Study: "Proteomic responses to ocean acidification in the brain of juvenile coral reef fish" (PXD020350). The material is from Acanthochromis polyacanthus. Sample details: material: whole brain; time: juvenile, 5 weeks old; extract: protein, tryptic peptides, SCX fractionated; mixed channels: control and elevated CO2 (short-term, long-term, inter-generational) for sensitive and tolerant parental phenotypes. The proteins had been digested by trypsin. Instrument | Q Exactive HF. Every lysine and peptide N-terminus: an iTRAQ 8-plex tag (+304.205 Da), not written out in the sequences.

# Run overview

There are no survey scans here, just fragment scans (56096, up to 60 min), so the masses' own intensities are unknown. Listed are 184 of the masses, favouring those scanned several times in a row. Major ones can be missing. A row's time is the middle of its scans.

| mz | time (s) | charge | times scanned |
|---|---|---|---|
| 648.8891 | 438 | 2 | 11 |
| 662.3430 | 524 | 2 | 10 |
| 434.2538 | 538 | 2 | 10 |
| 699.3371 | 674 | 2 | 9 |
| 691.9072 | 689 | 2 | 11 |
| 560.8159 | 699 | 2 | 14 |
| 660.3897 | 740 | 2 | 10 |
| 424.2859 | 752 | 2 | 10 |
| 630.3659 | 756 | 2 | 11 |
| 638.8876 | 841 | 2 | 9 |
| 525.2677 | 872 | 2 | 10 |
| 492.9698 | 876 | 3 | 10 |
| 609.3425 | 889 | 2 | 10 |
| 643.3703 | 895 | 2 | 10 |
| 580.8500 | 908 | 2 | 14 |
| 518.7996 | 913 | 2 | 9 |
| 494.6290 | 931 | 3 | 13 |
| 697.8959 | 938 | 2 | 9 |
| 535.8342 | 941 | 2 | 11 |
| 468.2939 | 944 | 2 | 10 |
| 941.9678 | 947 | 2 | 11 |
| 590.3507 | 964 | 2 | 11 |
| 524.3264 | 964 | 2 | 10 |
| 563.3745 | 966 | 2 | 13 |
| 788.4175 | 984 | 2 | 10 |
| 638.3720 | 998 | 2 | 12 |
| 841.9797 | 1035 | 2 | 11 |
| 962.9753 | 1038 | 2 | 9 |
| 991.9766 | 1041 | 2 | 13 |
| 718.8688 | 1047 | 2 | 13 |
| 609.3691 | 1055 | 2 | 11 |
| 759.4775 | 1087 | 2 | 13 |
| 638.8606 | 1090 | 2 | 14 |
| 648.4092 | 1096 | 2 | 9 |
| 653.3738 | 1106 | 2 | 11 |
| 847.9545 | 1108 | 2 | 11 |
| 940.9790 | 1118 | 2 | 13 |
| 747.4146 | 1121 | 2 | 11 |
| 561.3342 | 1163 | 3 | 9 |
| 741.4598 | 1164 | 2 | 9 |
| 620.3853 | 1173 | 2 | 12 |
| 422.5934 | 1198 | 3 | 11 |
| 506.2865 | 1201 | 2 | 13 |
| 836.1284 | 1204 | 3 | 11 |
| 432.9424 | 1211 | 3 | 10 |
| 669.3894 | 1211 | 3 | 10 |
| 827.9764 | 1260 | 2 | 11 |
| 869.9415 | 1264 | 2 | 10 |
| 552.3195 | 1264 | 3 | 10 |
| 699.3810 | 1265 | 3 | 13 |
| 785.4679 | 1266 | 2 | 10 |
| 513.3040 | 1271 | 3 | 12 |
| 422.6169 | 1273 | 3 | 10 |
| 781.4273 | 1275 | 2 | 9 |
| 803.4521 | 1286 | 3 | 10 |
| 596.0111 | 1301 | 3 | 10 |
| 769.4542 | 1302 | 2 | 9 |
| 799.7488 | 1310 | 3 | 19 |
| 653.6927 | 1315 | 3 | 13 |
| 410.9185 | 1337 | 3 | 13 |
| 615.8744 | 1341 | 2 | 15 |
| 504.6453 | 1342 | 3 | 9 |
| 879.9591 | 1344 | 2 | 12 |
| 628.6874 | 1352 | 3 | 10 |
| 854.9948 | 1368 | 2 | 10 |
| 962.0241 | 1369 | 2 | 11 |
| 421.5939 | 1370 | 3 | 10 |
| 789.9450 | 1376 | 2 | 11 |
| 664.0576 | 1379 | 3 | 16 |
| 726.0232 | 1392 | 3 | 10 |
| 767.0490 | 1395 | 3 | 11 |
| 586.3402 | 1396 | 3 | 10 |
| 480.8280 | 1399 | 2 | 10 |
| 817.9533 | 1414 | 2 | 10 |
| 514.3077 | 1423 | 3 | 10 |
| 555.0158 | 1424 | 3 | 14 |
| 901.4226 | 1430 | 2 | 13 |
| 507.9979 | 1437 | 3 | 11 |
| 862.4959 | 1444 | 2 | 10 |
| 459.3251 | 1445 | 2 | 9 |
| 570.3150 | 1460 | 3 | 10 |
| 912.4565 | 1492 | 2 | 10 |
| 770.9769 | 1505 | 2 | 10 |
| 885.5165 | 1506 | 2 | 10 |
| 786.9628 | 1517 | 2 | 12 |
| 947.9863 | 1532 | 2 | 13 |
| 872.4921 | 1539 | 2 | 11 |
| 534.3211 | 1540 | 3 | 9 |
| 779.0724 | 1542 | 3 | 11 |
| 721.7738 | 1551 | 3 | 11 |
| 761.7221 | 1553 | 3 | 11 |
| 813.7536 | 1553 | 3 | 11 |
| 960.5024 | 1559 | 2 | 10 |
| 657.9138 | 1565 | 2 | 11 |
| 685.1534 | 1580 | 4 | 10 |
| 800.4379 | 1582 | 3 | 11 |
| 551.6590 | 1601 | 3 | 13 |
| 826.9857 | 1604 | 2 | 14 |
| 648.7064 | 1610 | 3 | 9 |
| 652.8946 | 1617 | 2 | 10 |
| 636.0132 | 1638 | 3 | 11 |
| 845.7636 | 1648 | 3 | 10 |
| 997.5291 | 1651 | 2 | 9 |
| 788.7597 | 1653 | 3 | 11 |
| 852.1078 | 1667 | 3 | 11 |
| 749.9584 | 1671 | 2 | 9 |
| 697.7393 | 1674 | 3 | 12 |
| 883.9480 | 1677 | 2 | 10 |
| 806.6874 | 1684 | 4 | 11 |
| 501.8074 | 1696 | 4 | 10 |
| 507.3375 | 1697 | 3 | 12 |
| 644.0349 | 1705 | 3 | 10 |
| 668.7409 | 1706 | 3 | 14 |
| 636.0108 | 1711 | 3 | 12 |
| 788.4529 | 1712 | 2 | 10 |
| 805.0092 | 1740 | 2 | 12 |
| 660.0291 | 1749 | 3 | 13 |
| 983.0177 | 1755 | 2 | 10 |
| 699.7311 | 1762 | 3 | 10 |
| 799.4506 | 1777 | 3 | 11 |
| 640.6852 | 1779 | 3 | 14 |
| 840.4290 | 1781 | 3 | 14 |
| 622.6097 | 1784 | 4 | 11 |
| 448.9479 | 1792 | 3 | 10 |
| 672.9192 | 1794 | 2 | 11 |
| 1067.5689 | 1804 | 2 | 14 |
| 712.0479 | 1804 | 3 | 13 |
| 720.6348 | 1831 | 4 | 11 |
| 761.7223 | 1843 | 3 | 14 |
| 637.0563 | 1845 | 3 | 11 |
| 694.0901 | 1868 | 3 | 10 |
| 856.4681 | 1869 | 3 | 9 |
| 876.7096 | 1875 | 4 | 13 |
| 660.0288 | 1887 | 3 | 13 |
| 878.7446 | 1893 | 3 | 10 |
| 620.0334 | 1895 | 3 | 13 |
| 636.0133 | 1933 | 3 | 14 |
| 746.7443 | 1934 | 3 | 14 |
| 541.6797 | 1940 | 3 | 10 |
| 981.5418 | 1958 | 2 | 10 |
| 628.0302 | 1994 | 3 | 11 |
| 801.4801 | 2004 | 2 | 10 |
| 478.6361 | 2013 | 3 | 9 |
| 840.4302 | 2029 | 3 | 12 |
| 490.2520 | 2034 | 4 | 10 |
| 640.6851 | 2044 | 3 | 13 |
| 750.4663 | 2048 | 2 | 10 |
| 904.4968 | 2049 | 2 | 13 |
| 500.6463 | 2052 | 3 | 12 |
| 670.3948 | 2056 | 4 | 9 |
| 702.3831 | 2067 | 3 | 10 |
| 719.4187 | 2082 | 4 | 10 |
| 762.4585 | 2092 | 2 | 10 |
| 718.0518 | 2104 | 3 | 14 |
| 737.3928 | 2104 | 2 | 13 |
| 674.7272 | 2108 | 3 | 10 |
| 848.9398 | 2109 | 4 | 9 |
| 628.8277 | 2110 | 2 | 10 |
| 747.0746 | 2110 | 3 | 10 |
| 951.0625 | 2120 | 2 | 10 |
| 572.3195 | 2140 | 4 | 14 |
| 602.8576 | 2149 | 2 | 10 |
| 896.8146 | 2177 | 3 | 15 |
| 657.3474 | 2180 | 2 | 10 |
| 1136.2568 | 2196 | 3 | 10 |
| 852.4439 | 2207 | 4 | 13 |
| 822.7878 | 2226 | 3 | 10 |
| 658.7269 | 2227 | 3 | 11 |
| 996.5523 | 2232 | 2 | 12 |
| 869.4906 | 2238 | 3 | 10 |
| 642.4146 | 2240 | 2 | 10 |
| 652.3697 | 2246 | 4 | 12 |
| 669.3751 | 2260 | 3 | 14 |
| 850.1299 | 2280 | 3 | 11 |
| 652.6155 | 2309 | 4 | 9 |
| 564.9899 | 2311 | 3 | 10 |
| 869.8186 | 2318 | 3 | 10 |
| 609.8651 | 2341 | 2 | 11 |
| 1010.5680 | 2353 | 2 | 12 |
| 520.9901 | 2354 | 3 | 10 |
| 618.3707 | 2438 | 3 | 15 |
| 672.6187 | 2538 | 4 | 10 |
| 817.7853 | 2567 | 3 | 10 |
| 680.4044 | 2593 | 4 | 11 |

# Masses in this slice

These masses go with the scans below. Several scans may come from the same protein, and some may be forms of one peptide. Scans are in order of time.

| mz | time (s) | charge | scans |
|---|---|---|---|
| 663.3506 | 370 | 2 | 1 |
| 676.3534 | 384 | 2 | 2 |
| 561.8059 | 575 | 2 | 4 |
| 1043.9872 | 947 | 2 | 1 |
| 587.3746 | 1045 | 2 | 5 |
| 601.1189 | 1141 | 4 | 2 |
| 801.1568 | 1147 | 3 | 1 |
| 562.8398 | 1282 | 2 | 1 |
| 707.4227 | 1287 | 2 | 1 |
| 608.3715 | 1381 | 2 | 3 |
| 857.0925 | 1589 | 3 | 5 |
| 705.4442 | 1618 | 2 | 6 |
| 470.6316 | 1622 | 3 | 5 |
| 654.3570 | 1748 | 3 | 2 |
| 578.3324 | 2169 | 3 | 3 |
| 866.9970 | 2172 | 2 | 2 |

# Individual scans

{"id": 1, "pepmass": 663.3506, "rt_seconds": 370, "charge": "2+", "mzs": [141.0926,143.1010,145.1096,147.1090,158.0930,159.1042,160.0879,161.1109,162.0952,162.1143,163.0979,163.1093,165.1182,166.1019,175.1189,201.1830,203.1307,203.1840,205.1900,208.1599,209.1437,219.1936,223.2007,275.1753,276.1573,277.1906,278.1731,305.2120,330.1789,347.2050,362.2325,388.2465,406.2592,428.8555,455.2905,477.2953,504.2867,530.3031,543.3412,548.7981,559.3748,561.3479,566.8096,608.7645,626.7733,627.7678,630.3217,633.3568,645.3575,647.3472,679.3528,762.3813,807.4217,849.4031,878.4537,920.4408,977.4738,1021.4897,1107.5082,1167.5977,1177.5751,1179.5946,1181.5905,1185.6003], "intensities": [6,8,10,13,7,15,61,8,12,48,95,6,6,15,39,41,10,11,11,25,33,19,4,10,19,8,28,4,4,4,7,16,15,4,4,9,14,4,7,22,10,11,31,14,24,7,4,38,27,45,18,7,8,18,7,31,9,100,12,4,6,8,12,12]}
Call: TASDQATTAR, probability 99%
From: Eukaryotic translation initiation factor 4E type 2 (A0A3Q1FW00)
Fragment assignments: 158.0930 y1-NH3 | 175.1189 y1 | 305.2120 whole tag | 330.1789 y3-NH3 | 347.2050 y3 | 406.2592 b1 | 477.2953 b2 | 630.3217 y6-NH3 | 647.3472 y6 | 679.3528 b4 | 762.3813 y7 | 807.4217 b5 | 849.4031 y8 | 878.4537 b6 | 920.4408 y9

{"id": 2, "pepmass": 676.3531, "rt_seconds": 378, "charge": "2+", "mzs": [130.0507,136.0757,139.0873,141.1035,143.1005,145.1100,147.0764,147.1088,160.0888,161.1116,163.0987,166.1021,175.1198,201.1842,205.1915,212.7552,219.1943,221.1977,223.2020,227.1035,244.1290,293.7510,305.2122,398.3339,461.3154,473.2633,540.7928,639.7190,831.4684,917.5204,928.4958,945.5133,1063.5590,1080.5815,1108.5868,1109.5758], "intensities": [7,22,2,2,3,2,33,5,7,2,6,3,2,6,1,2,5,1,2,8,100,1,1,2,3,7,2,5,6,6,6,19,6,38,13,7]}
Call: RQQNNYPQ, probability 99%
From: Protein lin-7 homolog (A0A3Q1FVU4)
Fragment assignments: 130.0507 y1-NH3 | 136.0757 imm Y | 147.0764 y1 | 227.1035 y2-NH3 | 244.1290 y2 | 305.2122 whole tag | 461.3154 b1 | 473.2633 b5^2 | 831.4684 b4 | 917.5204 a5 | 928.4958 b5-NH3 | 945.5133 b5 | 1080.5815 a6 | 1108.5868 b6

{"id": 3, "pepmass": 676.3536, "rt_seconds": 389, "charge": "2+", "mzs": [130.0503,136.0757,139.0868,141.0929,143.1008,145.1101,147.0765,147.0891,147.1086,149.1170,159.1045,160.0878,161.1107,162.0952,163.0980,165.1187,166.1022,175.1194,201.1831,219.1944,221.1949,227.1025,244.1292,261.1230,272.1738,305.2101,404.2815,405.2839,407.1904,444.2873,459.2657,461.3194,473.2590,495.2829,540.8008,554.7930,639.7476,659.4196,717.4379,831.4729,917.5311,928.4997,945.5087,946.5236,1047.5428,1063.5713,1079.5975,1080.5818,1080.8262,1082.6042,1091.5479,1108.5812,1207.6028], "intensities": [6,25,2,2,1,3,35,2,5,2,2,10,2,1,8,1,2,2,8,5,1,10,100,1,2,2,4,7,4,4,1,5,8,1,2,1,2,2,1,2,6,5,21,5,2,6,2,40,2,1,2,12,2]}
Same precursor as scan 2 and at about the same time. Recurring here: that scan's b1, b4, b5, b5^2, b6, y1 and y2.
Call: RQQNNYPQ, probability 99%
From: Protein lin-7 homolog (A0A3Q1FVU4)
Fragment assignments: 130.0503 y1-NH3 | 136.0757 imm Y | 147.0765 y1 | 227.1025 y2-NH3 | 244.1292 y2 | 261.1230 YP internal | 305.2101 whole tag | 407.1904 y3 | 461.3194 b1 | 473.2590 b5^2 | 554.7930 b6^2 | 717.4379 b3 | 831.4729 b4 | 928.4997 b5-NH3 | 945.5087 b5 | 1080.5818 a6 | 1091.5479 b6-NH3 | 1108.5812 b6

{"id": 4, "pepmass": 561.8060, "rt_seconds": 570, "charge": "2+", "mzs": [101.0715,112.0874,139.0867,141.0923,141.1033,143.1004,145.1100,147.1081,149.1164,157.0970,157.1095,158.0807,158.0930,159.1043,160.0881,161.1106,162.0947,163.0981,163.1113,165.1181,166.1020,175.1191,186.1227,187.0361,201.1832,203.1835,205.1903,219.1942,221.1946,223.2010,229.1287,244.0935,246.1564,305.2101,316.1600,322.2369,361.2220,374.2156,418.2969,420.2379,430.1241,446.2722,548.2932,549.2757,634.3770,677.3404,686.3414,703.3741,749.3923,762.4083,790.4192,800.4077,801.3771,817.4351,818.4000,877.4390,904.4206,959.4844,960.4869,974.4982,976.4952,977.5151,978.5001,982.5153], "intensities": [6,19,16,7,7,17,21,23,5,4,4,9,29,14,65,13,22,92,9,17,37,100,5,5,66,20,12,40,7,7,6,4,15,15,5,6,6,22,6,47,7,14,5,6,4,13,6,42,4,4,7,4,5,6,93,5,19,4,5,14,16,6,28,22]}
Call: DQELSAR, probability 99%
From: NADH dehydrogenase [ubiquinone] 1 beta subcomplex subunit 6 (A0A3Q1GNE7)
Fragment assignments: 101.0715 imm Q | 112.0874 imm R-NH3 | 157.1095 y1-H2O | 158.0930 y1-NH3 | 175.1191 y1 | 229.1287 y2-NH3 | 246.1564 y2 | 305.2101 whole tag | 316.1600 y3-NH3 | 420.2379 b1 | 446.2722 y4 | 548.2932 b2 | 677.3404 b3 | 686.3414 y6-NH3 | 703.3741 y6 | 790.4192 b4

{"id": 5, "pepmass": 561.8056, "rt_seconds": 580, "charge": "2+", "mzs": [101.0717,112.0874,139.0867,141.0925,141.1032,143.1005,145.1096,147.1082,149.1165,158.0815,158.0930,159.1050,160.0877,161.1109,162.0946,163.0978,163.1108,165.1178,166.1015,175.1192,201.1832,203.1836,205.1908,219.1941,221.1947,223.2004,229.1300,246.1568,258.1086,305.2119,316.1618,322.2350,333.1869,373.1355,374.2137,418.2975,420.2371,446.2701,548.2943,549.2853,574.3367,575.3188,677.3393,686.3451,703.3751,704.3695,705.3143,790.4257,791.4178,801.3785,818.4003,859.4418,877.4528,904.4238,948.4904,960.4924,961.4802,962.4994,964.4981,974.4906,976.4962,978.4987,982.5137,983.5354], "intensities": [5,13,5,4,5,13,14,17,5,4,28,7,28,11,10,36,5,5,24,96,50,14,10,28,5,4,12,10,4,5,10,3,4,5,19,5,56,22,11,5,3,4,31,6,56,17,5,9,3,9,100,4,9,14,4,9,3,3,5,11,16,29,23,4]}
Same precursor as scan 4 and at about the same time. Shared peaks include that scan's b1, b2, b3, b4, y1, y2, y4 and y6.
Call: DQELSAR, probability 99%
From: NADH dehydrogenase [ubiquinone] 1 beta subcomplex subunit 6 (A0A3Q1GNE7)
Fragment assignments: 101.0717 imm Q | 112.0874 imm R-NH3 | 158.0930 y1-NH3 | 175.1192 y1 | 229.1300 y2-NH3 | 246.1568 y2 | 305.2119 whole tag | 316.1618 y3-NH3 | 333.1869 y3 | 420.2371 b1 | 446.2701 y4 | 548.2943 b2 | 575.3188 y5 | 677.3393 b3 | 686.3451 y6-NH3 | 703.3751 y6 | 790.4257 b4 | 859.4418 b5-H2O | 877.4528 b5 | 948.4904 b6

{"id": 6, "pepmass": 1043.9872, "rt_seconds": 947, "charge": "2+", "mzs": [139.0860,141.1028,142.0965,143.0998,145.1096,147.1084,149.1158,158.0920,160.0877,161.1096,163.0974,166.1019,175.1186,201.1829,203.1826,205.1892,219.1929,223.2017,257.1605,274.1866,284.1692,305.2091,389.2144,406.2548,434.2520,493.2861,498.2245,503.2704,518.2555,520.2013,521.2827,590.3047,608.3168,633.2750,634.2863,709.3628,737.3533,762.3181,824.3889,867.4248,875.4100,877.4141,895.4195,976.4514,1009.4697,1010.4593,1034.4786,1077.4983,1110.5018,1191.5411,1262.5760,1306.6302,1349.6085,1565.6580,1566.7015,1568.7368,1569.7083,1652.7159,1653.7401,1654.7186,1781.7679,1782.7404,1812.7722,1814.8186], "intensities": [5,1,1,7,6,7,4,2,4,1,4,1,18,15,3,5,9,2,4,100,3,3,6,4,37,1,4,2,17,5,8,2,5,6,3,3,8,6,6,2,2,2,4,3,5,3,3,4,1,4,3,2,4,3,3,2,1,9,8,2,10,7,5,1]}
Call: ESSESANTTIEDEDVR picked at isotope +1, probability 99%
From: calcium/calmodulin-dependent protein kinase (A0A3Q1ETG2)
Fragment assignments: 158.0920 y1-NH3 | 175.1186 y1 | 257.1605 y2-NH3 | 274.1866 y2 | 305.2091 whole tag | 389.2144 y3 | 406.2548 a1 | 434.2520 b1 | 493.2861 a2 | 503.2704 b2-H2O | 518.2555 y4 | 521.2827 b2 | 590.3047 b3-H2O | 608.3168 b3 | 633.2750 y5 | 709.3628 a4 | 737.3533 b4 | 762.3181 y6 | 824.3889 b5 | 867.4248 a6 | 875.4100 y7 | 877.4141 b6-H2O | 895.4195 b6 | 976.4514 y8 | 1009.4697 b7 | 1034.4786 precursor-H2O^2 | 1077.4983 y9 | 1110.5018 b8 | 1191.5411 y10 | 1262.5760 y11 | 1306.6302 b10-H2O | 1349.6085 y12 | 1565.6580 y14 | 1568.7368 b12 | 1652.7159 y15 | 1812.7722 b14

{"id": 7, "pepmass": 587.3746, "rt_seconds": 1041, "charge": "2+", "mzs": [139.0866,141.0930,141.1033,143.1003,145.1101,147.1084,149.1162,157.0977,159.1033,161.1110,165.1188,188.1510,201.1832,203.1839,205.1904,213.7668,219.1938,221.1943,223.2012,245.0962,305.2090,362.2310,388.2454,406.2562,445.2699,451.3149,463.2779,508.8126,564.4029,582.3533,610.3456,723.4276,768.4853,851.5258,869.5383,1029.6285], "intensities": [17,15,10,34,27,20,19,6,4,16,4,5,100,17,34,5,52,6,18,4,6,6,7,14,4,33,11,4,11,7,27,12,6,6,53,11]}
Call: no reliable match

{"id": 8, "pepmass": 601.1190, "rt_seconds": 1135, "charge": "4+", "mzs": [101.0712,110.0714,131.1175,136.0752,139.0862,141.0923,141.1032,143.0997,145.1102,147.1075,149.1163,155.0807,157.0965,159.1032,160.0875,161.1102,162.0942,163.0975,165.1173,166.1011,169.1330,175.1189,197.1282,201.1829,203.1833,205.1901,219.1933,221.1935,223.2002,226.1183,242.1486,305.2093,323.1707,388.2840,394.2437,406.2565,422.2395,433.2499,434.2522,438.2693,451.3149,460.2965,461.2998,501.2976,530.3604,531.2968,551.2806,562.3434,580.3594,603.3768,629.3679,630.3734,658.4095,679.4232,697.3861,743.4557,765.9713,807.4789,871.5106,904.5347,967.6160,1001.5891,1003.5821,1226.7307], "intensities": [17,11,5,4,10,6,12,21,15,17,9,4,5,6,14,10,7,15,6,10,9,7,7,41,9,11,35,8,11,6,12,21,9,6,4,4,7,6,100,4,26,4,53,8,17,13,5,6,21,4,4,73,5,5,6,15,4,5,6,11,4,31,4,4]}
Call: EPVIQPKPPGAVEK, probability 99%
From: NADH dehydrogenase [ubiquinone] 1 beta subcomplex subunit 6 (A0A3Q1GNE7)
Fragment assignments: 101.0712 imm Q | 226.1183 PGA internal | 305.2093 whole tag | 323.1707 PPGA internal | 406.2565 a1 | 422.2395 PPGAV internal | 434.2522 b1 | 438.2693 PVIQ internal | 451.3149 y1 | 501.2976 y7^2 | 551.2806 PPGAVE internal | 562.3434 y2-H2O | 580.3594 y2 | 630.3734 b3 | 679.4232 y3 | 743.4557 b4 | 765.9713 y9^2 | 807.4789 y5 | 871.5106 b5 | 904.5347 y6 | 967.6160 PVIQPK internal | 1001.5891 y7

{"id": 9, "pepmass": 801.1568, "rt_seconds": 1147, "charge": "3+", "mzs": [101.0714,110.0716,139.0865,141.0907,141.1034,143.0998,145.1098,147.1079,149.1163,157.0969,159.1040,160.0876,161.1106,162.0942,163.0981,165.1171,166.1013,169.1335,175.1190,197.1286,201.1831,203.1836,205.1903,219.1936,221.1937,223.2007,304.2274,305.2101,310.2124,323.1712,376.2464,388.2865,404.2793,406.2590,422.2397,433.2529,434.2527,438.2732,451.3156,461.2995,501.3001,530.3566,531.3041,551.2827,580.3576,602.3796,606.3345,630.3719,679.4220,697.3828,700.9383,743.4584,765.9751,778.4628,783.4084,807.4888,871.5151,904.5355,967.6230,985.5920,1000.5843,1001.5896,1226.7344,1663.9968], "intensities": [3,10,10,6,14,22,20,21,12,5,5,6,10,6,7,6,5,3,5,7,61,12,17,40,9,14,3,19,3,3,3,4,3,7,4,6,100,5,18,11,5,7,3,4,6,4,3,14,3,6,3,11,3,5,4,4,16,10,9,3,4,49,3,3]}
The same neutral mass as scan 8, in a different charge state and at about the same time. The peaks in common include scan 8's y1, y2, y3, y5, y6, y7, y7^2 and y9^2.
Call: EPVIQPKPPGAVEK, probability 99%
From: NADH dehydrogenase [ubiquinone] 1 beta subcomplex subunit 6 (A0A3Q1GNE7)
Fragment assignments: 101.0714 imm Q | 305.2101 whole tag | 310.2124 PVI internal | 323.1712 PPGA internal | 406.2590 a1 | 422.2397 PPGAV internal | 434.2527 b1 | 451.3156 y1 | 501.3001 y7^2 | 531.3041 b2 | 551.2827 PPGAVE internal | 580.3576 y2 | 602.3796 a3 | 630.3719 b3 | 679.4220 y3 | 700.9383 b7^2 | 743.4584 b4 | 765.9751 y9^2 | 807.4888 y5 | 871.5151 b5 | 904.5355 y6 | 967.6230 PVIQPK internal | 1001.5896 y7

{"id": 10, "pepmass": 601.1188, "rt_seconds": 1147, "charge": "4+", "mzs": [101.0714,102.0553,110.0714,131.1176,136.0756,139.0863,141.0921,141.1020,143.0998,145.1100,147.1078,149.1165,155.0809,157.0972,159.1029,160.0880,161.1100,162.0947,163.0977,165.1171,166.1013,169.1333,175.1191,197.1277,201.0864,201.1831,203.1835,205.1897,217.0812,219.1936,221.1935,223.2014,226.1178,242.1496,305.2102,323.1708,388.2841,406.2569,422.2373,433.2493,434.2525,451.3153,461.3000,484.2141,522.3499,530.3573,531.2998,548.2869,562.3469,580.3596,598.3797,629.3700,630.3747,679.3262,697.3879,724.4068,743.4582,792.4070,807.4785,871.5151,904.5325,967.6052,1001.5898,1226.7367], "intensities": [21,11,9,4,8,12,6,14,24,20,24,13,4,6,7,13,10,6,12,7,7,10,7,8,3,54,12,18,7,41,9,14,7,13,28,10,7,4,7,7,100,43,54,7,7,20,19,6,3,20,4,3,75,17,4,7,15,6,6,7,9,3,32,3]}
Same precursor as scan 8 and at about the same time. Recurring here: scan 8's b3, b4, b5, y1, y2, y5, y6 and y7.
Call: EPVIQPKPPGAVEK, probability 99%
From: NADH dehydrogenase [ubiquinone] 1 beta subcomplex subunit 6 (A0A3Q1GNE7)
Fragment assignments: 101.0714 imm Q | 102.0553 imm E | 226.1178 PGA internal | 305.2102 whole tag | 323.1708 PPGA internal | 406.2569 a1 | 422.2373 PPGAV internal | 434.2525 b1 | 451.3153 y1 | 531.2998 b2 | 562.3469 y2-H2O | 580.3596 y2 | 630.3747 b3 | 743.4582 b4 | 807.4785 y5 | 871.5151 b5 | 904.5325 y6 | 1001.5898 y7

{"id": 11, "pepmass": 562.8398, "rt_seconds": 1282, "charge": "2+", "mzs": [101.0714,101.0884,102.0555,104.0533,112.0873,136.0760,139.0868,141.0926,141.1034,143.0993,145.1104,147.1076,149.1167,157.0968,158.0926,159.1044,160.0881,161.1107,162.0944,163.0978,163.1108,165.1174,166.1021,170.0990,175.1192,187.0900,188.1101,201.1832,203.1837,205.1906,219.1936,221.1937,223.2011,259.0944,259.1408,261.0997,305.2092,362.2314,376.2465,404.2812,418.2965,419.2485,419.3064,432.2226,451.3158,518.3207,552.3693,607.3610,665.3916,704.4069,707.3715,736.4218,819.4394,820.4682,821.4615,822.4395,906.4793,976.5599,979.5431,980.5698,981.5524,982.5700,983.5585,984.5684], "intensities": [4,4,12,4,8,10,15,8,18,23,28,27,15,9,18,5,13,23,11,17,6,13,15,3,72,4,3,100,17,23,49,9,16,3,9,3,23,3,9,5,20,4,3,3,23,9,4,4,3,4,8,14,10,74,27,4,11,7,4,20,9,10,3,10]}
Call: GGVFAITR, probability 90%
From: NADH dehydrogenase [ubiquinone] 1 beta subcomplex subunit 6 (A0A3Q1GNE7)
Fragment assignments: 112.0873 imm R-NH3 | 158.0926 y1-NH3 | 175.1192 y1 | 259.1408 y2-NH3 | 305.2092 whole tag | 362.2314 b1 | 419.2485 b2 | 518.3207 b3 | 607.3610 y5 | 665.3916 b4 | 736.4218 b5

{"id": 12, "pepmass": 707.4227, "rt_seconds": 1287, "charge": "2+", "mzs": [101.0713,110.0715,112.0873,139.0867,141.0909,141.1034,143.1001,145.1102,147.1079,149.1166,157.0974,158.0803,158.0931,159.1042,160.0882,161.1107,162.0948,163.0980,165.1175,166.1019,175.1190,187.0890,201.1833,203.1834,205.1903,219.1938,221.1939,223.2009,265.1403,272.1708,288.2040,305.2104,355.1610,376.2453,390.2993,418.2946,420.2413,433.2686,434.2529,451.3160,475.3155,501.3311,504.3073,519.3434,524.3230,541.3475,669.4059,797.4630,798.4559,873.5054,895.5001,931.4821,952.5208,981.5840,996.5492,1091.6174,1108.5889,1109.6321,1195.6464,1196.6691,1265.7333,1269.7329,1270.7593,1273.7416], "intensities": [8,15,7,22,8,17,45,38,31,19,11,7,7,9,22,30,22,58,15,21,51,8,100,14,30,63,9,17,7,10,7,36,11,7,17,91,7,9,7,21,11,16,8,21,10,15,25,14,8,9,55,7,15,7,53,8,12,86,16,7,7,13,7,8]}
Call: LTPEQPVGLR, probability 99%
From: Glutamine--tRNA ligase (A0A3Q1FYN3)
Fragment assignments: 101.0713 imm Q | 112.0873 imm R-NH3 | 158.0931 y1-NH3 | 175.1190 y1 | 288.2040 y2 | 355.1610 PEQ internal | 390.2993 a1 | 418.2946 b1 | 501.3311 b2-H2O | 519.3434 b2 | 524.3230 y5-NH3 | 541.3475 y5 | 669.4059 y6 | 798.4559 y7 | 873.5054 b5 | 895.5001 y8 | 996.5492 y9

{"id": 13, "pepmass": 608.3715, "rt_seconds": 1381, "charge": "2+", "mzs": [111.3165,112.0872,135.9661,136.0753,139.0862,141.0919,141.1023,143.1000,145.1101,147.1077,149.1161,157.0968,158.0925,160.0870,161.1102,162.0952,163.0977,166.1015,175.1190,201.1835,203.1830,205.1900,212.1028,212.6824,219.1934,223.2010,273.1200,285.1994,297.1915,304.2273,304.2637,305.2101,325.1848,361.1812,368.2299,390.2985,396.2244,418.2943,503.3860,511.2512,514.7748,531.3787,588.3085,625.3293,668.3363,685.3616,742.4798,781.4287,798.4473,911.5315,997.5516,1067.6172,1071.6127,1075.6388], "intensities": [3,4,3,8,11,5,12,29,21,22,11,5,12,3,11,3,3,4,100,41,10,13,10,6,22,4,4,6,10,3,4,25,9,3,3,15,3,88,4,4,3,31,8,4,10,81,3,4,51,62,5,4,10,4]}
Call: IIPGGIADR, probability 98%
From: Protein lin-7 homolog (A0A3Q1FVU4)
Fragment assignments: 112.0872 imm R-NH3 | 158.0925 y1-NH3 | 175.1190 y1 | 212.1028 PGG internal | 273.1200 y2-NH3 | 305.2101 whole tag | 325.1848 IPGG internal | 361.1812 y3 | 390.2985 a1 | 396.2244 PGGIA internal | 418.2943 b1 | 503.3860 a2 | 511.2512 PGGIAD internal | 531.3787 b2 | 588.3085 y6 | 668.3363 y7-NH3 | 685.3616 y7 | 742.4798 b5 | 781.4287 y8-NH3 | 798.4473 y8

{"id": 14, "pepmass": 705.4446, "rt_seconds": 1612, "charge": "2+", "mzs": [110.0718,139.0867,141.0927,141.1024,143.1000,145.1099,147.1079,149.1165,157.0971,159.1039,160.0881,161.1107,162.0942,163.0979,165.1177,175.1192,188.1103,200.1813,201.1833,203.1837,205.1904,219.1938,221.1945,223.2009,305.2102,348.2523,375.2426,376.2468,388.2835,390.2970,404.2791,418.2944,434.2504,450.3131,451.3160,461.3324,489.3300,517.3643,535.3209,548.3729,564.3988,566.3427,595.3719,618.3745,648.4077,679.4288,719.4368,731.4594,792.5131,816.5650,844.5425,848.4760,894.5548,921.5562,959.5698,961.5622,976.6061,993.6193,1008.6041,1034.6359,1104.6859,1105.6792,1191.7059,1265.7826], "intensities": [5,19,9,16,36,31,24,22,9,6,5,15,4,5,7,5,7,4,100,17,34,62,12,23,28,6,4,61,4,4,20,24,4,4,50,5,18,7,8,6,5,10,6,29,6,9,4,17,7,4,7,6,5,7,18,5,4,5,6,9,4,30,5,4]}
Call: AIELLDK, probability 95%
From: Protein lin-7 homolog (A0A3Q1FVU4)
Fragment assignments: 305.2102 whole tag | 348.2523 a1 | 376.2468 b1 | 451.3160 y1 | 461.3324 a2 | 489.3300 b2 | 566.3427 y2 | 618.3745 b3 | 679.4288 y3 | 731.4594 b4 | 792.5131 y4 | 844.5425 b5 | 921.5562 y5 | 959.5698 b6 | 1034.6359 y6

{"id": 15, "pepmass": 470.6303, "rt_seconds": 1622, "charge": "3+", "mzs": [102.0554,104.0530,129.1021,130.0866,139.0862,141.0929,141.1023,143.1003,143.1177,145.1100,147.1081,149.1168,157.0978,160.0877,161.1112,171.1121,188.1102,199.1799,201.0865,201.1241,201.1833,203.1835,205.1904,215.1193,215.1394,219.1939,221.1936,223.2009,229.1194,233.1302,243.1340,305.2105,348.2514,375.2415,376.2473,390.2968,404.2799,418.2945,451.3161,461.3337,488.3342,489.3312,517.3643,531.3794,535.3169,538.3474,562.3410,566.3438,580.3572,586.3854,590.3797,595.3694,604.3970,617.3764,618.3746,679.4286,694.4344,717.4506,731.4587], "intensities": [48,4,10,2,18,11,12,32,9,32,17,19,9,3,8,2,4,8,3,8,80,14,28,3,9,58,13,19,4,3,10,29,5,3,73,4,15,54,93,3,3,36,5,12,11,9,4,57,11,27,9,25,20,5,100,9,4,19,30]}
Same neutral mass as scan 14, at another charge and at about the same time. Recurring here: scan 14's b1, b2, b3, b4, y1, y2 and y3.
Call: AIELLDK, probability 95%
From: Protein lin-7 homolog (A0A3Q1FVU4)
Fragment assignments: 102.0554 imm E | 305.2105 whole tag | 348.2514 a1 | 376.2473 b1 | 451.3161 y1 | 461.3337 a2 | 489.3312 b2 | 566.3438 y2 | 590.3797 a3 | 618.3746 b3 | 679.4286 y3 | 731.4587 b4

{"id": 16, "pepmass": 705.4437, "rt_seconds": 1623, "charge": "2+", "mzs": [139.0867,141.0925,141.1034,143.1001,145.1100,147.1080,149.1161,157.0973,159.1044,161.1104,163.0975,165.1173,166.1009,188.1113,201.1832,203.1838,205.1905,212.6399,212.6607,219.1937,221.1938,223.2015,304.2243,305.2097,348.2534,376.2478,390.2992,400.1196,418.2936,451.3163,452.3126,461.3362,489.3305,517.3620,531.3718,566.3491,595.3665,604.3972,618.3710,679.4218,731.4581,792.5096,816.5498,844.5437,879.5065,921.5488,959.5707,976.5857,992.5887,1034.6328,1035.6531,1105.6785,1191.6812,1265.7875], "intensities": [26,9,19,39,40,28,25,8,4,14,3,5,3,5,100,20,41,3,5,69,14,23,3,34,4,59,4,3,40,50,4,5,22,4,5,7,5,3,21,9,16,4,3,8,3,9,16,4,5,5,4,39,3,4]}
The same precursor as scan 14 and at about the same time. Shared peaks include scan 14's b5, b6, y1, y2, y3, y4, y5 and y6.
Call: AIELLDK, probability 95%
From: Protein lin-7 homolog (A0A3Q1FVU4)
Fragment assignments: 305.2097 whole tag | 348.2534 a1 | 376.2478 b1 | 451.3163 y1 | 461.3362 a2 | 489.3305 b2 | 566.3491 y2 | 618.3710 b3 | 679.4218 y3 | 731.4581 b4 | 792.5096 y4 | 816.5498 a5 | 844.5437 b5 | 921.5488 y5 | 959.5707 b6 | 1034.6328 y6

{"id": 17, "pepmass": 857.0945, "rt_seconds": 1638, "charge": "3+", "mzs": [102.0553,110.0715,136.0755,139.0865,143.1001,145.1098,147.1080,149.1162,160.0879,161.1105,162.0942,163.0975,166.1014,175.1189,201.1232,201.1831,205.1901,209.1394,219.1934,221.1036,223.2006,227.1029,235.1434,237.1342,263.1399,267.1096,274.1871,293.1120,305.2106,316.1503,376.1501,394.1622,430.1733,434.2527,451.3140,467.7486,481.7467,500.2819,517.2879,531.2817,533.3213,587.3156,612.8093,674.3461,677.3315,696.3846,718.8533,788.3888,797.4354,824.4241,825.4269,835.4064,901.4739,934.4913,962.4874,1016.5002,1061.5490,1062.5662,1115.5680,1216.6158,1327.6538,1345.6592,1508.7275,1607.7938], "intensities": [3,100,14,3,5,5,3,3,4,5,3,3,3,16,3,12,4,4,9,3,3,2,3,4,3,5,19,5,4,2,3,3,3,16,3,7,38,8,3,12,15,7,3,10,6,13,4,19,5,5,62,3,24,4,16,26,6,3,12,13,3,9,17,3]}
Call: EVYEHVYETVDINSSPEVR, probability 99%
From: Protein lin-7 homolog (A0A3Q1FVU4)
Fragment assignments: 102.0553 imm E | 110.0715 imm H | 136.0755 imm Y | 175.1189 y1 | 201.1232 TV internal | 209.1394 HV-CO internal | 227.1029 PE internal | 235.1434 VY-CO internal | 237.1342 HV internal | 263.1399 VY internal | 267.1096 EH internal | 274.1871 y2 | 293.1120 YE internal | 305.2106 whole tag | 316.1503 TVD internal | 376.1501 YET-H2O internal | 394.1622 YET internal | 430.1733 YEH internal | 434.2527 b1 | 481.7467 b5^2 | 500.2819 y4 | 531.2817 b6^2 | 533.3213 b2 | 587.3156 y5 | 612.8093 b7^2 | 674.3461 y6 | 677.3315 b8^2 | 696.3846 b3 | 718.8533 b9-H2O^2 | 788.3888 y7 | 797.4354 a4 | 825.4269 b4 | 901.4739 y8 | 934.4913 a5 | 962.4874 b5 | 1016.5002 y9 | 1061.5490 b6 | 1115.5680 y10 | 1216.6158 y11 | 1327.6538 y12-H2O | 1345.6592 y12 | 1508.7275 y13 | 1607.7938 y14

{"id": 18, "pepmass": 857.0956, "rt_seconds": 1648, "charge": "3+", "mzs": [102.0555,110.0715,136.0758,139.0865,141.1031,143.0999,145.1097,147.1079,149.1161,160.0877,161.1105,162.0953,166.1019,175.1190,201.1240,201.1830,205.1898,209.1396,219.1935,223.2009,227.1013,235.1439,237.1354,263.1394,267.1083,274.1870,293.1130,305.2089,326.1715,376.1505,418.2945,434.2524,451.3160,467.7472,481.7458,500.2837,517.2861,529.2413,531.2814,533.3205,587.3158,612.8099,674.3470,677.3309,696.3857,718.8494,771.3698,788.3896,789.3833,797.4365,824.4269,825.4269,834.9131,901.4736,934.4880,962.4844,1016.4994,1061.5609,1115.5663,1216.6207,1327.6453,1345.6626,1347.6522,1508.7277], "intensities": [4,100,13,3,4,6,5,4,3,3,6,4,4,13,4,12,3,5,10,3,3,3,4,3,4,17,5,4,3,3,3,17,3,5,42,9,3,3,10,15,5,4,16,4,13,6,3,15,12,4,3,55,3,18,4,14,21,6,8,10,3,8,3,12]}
The same precursor as scan 17 and at about the same time. Shared peaks include that scan's y6, y7, y8, y9, y10, y11, y12 and y13.
Call: EVYEHVYETVDINSSPEVR, probability 99%
From: Protein lin-7 homolog (A0A3Q1FVU4)
Fragment assignments: 102.0555 imm E | 110.0715 imm H | 136.0758 imm Y | 175.1190 y1 | 201.1240 TV internal | 209.1396 HV-CO internal | 227.1013 PE internal | 235.1439 VY-CO internal | 237.1354 HV internal | 263.1394 VY internal | 267.1083 EH internal | 274.1870 y2 | 293.1130 YE internal | 326.1715 PEV internal | 434.2524 b1 | 481.7458 b5^2 | 500.2837 y4 | 529.2413 VYEH internal | 531.2814 b6^2 | 533.3205 b2 | 587.3158 y5 | 612.8099 b7^2 | 674.3470 y6 | 677.3309 b8^2 | 696.3857 b3 | 718.8494 b9-H2O^2 | 771.3698 y7-NH3 | 788.3896 y7 | 797.4365 a4 | 825.4269 b4 | 834.9131 b11^2 | 901.4736 y8 | 934.4880 a5 | 962.4844 b5 | 1016.4994 y9 | 1061.5609 b6 | 1115.5663 y10 | 1216.6207 y11 | 1327.6453 y12-H2O | 1345.6626 y12 | 1508.7277 y13

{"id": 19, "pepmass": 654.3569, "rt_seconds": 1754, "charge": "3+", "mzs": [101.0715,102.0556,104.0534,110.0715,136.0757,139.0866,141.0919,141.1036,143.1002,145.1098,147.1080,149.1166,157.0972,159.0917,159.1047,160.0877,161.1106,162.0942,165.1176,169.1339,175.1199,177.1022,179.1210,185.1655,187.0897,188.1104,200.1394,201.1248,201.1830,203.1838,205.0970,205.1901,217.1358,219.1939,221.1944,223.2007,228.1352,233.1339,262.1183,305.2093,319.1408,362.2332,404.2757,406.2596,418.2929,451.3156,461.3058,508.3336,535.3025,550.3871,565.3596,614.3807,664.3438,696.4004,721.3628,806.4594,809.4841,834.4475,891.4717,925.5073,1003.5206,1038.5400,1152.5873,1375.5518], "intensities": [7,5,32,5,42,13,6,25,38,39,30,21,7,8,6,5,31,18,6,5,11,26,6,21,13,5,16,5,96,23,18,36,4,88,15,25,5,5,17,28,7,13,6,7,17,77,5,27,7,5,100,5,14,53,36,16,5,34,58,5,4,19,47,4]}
Call: TEEGLGFNIMGGK, probability 99%
From: Protein lin-7 homolog (A0A3Q1FVU4)
Fragment assignments: 102.0556 imm E | 104.0534 imm M | 228.1352 GLG internal | 305.2093 whole tag | 319.1408 GFN internal | 406.2596 b1 | 451.3156 y1 | 508.3336 y2 | 535.3025 b2 | 565.3596 y3 | 664.3438 b3 | 696.4004 y4 | 721.3628 b4 | 806.4594 a5 | 809.4841 y5 | 834.4475 b5 | 891.4717 b6 | 1038.5400 b7 | 1152.5873 b8

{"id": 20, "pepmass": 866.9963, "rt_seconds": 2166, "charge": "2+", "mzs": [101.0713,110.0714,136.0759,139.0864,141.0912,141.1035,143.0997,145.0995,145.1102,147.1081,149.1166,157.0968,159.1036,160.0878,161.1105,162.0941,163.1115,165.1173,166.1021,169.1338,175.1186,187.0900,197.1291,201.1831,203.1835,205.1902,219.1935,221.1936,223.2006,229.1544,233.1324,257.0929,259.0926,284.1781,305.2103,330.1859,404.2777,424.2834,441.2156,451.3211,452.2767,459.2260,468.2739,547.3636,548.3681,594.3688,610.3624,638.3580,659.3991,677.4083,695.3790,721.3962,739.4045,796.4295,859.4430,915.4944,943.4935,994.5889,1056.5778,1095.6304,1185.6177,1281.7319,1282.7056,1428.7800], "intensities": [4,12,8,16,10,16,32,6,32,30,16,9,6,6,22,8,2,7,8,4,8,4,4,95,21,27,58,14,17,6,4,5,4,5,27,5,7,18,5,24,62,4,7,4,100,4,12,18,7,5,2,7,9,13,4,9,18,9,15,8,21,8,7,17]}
Call: FWTGFLEPK, probability 99%
From: NADH dehydrogenase [ubiquinone] 1 beta subcomplex subunit 6 (A0A3Q1GNE7)
Fragment assignments: 305.2103 whole tag | 424.2834 a1 | 451.3211 y1 | 452.2767 b1 | 548.3681 y2 | 610.3624 a2 | 638.3580 b2 | 659.3991 y3-H2O | 677.4083 y3 | 721.3962 b3-H2O | 739.4045 b3 | 796.4295 b4 | 915.4944 a5 | 943.4935 b5 | 994.5889 y6 | 1056.5778 b6 | 1095.6304 y7 | 1185.6177 b7

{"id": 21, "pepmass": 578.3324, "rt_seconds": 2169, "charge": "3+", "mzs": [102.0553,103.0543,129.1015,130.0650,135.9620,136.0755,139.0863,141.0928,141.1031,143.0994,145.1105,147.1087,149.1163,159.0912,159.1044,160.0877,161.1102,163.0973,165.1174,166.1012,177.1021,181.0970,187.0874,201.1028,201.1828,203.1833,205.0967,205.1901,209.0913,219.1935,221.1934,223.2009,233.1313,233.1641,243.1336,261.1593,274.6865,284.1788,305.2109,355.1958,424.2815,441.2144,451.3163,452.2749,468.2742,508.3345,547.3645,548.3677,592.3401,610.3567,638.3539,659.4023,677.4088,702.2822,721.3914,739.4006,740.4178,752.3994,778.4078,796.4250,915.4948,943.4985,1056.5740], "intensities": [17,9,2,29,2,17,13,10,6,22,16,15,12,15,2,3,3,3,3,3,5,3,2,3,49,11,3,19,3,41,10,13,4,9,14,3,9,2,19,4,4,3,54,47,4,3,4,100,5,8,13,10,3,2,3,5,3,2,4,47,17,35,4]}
The same neutral mass as scan 20, at another charge and at about the same time. The peaks in common include that scan's b2, b3, b4, b5, b6, y1, y2 and y3.
Call: FWTGFLEPK, probability 99%
From: NADH dehydrogenase [ubiquinone] 1 beta subcomplex subunit 6 (A0A3Q1GNE7)
Fragment assignments: 102.0553 imm E | 159.0912 imm W | 177.1021 GF-CO internal | 205.0967 GF internal | 233.1641 FL-CO internal | 243.1336 LE internal | 261.1593 FL internal | 274.6865 y2^2 | 305.2109 whole tag | 424.2815 a1 | 451.3163 y1 | 452.2749 b1 | 548.3677 y2 | 610.3567 a2 | 638.3539 b2 | 659.4023 y3-H2O | 677.4088 y3 | 721.3914 b3-H2O | 739.4006 b3 | 778.4078 b4-H2O | 796.4250 b4 | 915.4948 a5 | 943.4985 b5 | 1056.5740 b6

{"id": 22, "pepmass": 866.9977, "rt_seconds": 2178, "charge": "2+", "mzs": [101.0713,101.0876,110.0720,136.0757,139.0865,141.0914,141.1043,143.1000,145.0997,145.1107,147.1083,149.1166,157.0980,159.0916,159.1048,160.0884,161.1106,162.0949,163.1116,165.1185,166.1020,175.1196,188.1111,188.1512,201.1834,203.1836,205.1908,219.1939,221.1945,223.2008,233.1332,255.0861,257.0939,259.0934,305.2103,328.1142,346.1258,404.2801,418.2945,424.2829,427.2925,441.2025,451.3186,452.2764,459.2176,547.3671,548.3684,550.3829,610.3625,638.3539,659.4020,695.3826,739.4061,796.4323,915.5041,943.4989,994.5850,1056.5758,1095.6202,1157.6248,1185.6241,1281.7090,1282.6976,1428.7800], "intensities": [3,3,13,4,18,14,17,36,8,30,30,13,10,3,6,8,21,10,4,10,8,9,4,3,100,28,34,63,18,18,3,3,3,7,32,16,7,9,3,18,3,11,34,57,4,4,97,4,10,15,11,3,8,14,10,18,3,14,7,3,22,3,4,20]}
Same precursor as scan 20 and at about the same time. Shared peaks include scan 20's b4, b5, b6, b7, y1, y2, y6 and y7.
Call: FWTGFLEPK, probability 99%
From: NADH dehydrogenase [ubiquinone] 1 beta subcomplex subunit 6 (A0A3Q1GNE7)
Fragment assignments: 159.0916 imm W | 305.2103 whole tag | 424.2829 a1 | 451.3186 y1 | 452.2764 b1 | 548.3684 y2 | 610.3625 a2 | 638.3539 b2 | 659.4020 y3-H2O | 739.4061 b3 | 796.4323 b4 | 915.5041 a5 | 943.4989 b5 | 994.5850 y6 | 1056.5758 b6 | 1095.6202 y7 | 1157.6248 a7 | 1185.6241 b7 | 1281.7090 y8 | 1282.6976 b8

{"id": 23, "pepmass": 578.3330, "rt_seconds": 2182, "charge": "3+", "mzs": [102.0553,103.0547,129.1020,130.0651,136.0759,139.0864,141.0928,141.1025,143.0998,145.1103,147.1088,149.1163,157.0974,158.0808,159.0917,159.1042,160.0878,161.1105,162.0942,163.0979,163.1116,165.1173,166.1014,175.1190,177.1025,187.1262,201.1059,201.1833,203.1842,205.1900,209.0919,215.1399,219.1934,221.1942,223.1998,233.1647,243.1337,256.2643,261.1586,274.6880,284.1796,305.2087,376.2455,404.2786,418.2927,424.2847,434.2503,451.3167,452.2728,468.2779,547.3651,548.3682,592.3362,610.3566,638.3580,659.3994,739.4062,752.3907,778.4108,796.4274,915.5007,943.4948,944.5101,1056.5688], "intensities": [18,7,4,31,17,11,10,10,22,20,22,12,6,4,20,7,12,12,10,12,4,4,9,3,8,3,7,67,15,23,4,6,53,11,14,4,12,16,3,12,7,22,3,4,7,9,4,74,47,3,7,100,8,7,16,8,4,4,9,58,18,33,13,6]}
Same neutral mass as scan 20, at another charge and at about the same time. Shared peaks include that scan's b2, b3, b4, b5, b6, y1 and y2.
Call: FWTGFLEPK, probability 99%
From: NADH dehydrogenase [ubiquinone] 1 beta subcomplex subunit 6 (A0A3Q1GNE7)
Fragment assignments: 102.0553 imm E | 159.0917 imm W | 274.6880 y2^2 | 305.2087 whole tag | 424.2847 a1 | 451.3167 y1 | 548.3682 y2 | 638.3580 b2 | 659.3994 y3-H2O | 739.4062 b3 | 778.4108 b4-H2O | 796.4274 b4 | 915.5007 a5 | 943.4948 b5 | 1056.5688 b6

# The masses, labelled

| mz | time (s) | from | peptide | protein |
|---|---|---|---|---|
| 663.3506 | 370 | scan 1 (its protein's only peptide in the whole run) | TASDQATTAR | Eukaryotic translation initiation factor 4E type 2 (A0A3Q1FW00) (rests on one peptide) |
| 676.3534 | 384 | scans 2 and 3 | RQQNNYPQ | Protein lin-7 homolog (A0A3Q1FVU4) |
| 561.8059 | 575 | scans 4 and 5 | DQELSAR | NADH dehydrogenase [ubiquinone] 1 beta subcomplex subunit 6 (A0A3Q1GNE7) |
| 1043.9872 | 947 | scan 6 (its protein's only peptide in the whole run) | ESSESANTTIEDEDVR picked at isotope +1 | calcium/calmodulin-dependent protein kinase (A0A3Q1ETG2) (rests on one peptide) |
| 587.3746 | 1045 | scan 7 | not assigned | - |
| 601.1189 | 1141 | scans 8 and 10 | EPVIQPKPPGAVEK | NADH dehydrogenase [ubiquinone] 1 beta subcomplex subunit 6 (A0A3Q1GNE7) |
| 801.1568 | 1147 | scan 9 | EPVIQPKPPGAVEK | NADH dehydrogenase [ubiquinone] 1 beta subcomplex subunit 6 (A0A3Q1GNE7) |
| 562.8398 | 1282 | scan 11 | GGVFAITR | NADH dehydrogenase [ubiquinone] 1 beta subcomplex subunit 6 (A0A3Q1GNE7) |
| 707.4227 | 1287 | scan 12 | LTPEQPVGLR | Glutamine--tRNA ligase (A0A3Q1FYN3) |
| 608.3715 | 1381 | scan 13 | IIPGGIADR | Protein lin-7 homolog (A0A3Q1FVU4) |
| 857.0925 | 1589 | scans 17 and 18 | EVYEHVYETVDINSSPEVR | Protein lin-7 homolog (A0A3Q1FVU4) |
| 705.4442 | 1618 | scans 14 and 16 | AIELLDK | Protein lin-7 homolog (A0A3Q1FVU4) |
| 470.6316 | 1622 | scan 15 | AIELLDK | Protein lin-7 homolog (A0A3Q1FVU4) |
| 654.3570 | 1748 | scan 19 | TEEGLGFNIMGGK | Protein lin-7 homolog (A0A3Q1FVU4) |
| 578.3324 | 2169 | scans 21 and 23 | FWTGFLEPK | NADH dehydrogenase [ubiquinone] 1 beta subcomplex subunit 6 (A0A3Q1GNE7) |
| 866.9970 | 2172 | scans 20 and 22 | FWTGFLEPK | NADH dehydrogenase [ubiquinone] 1 beta subcomplex subunit 6 (A0A3Q1GNE7) |

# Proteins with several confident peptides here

- Scans 2, 3, 13, 14, 15, 16, 17, 18 and 19: 5 peptides of Protein lin-7 homolog (A0A3Q1FVU4). These scans cover residues 17-23, 52-70, 99-111, 122-130 and 194-201 of its 201 residues.
- Scans 4, 5, 8, 9, 10, 11, 20, 21, 22 and 23: 4 peptides of NADH dehydrogenase [ubiquinone] 1 beta subcomplex subunit 6 (A0A3Q1GNE7). These scans cover residues 25-54 and 67-74 of its 127 residues.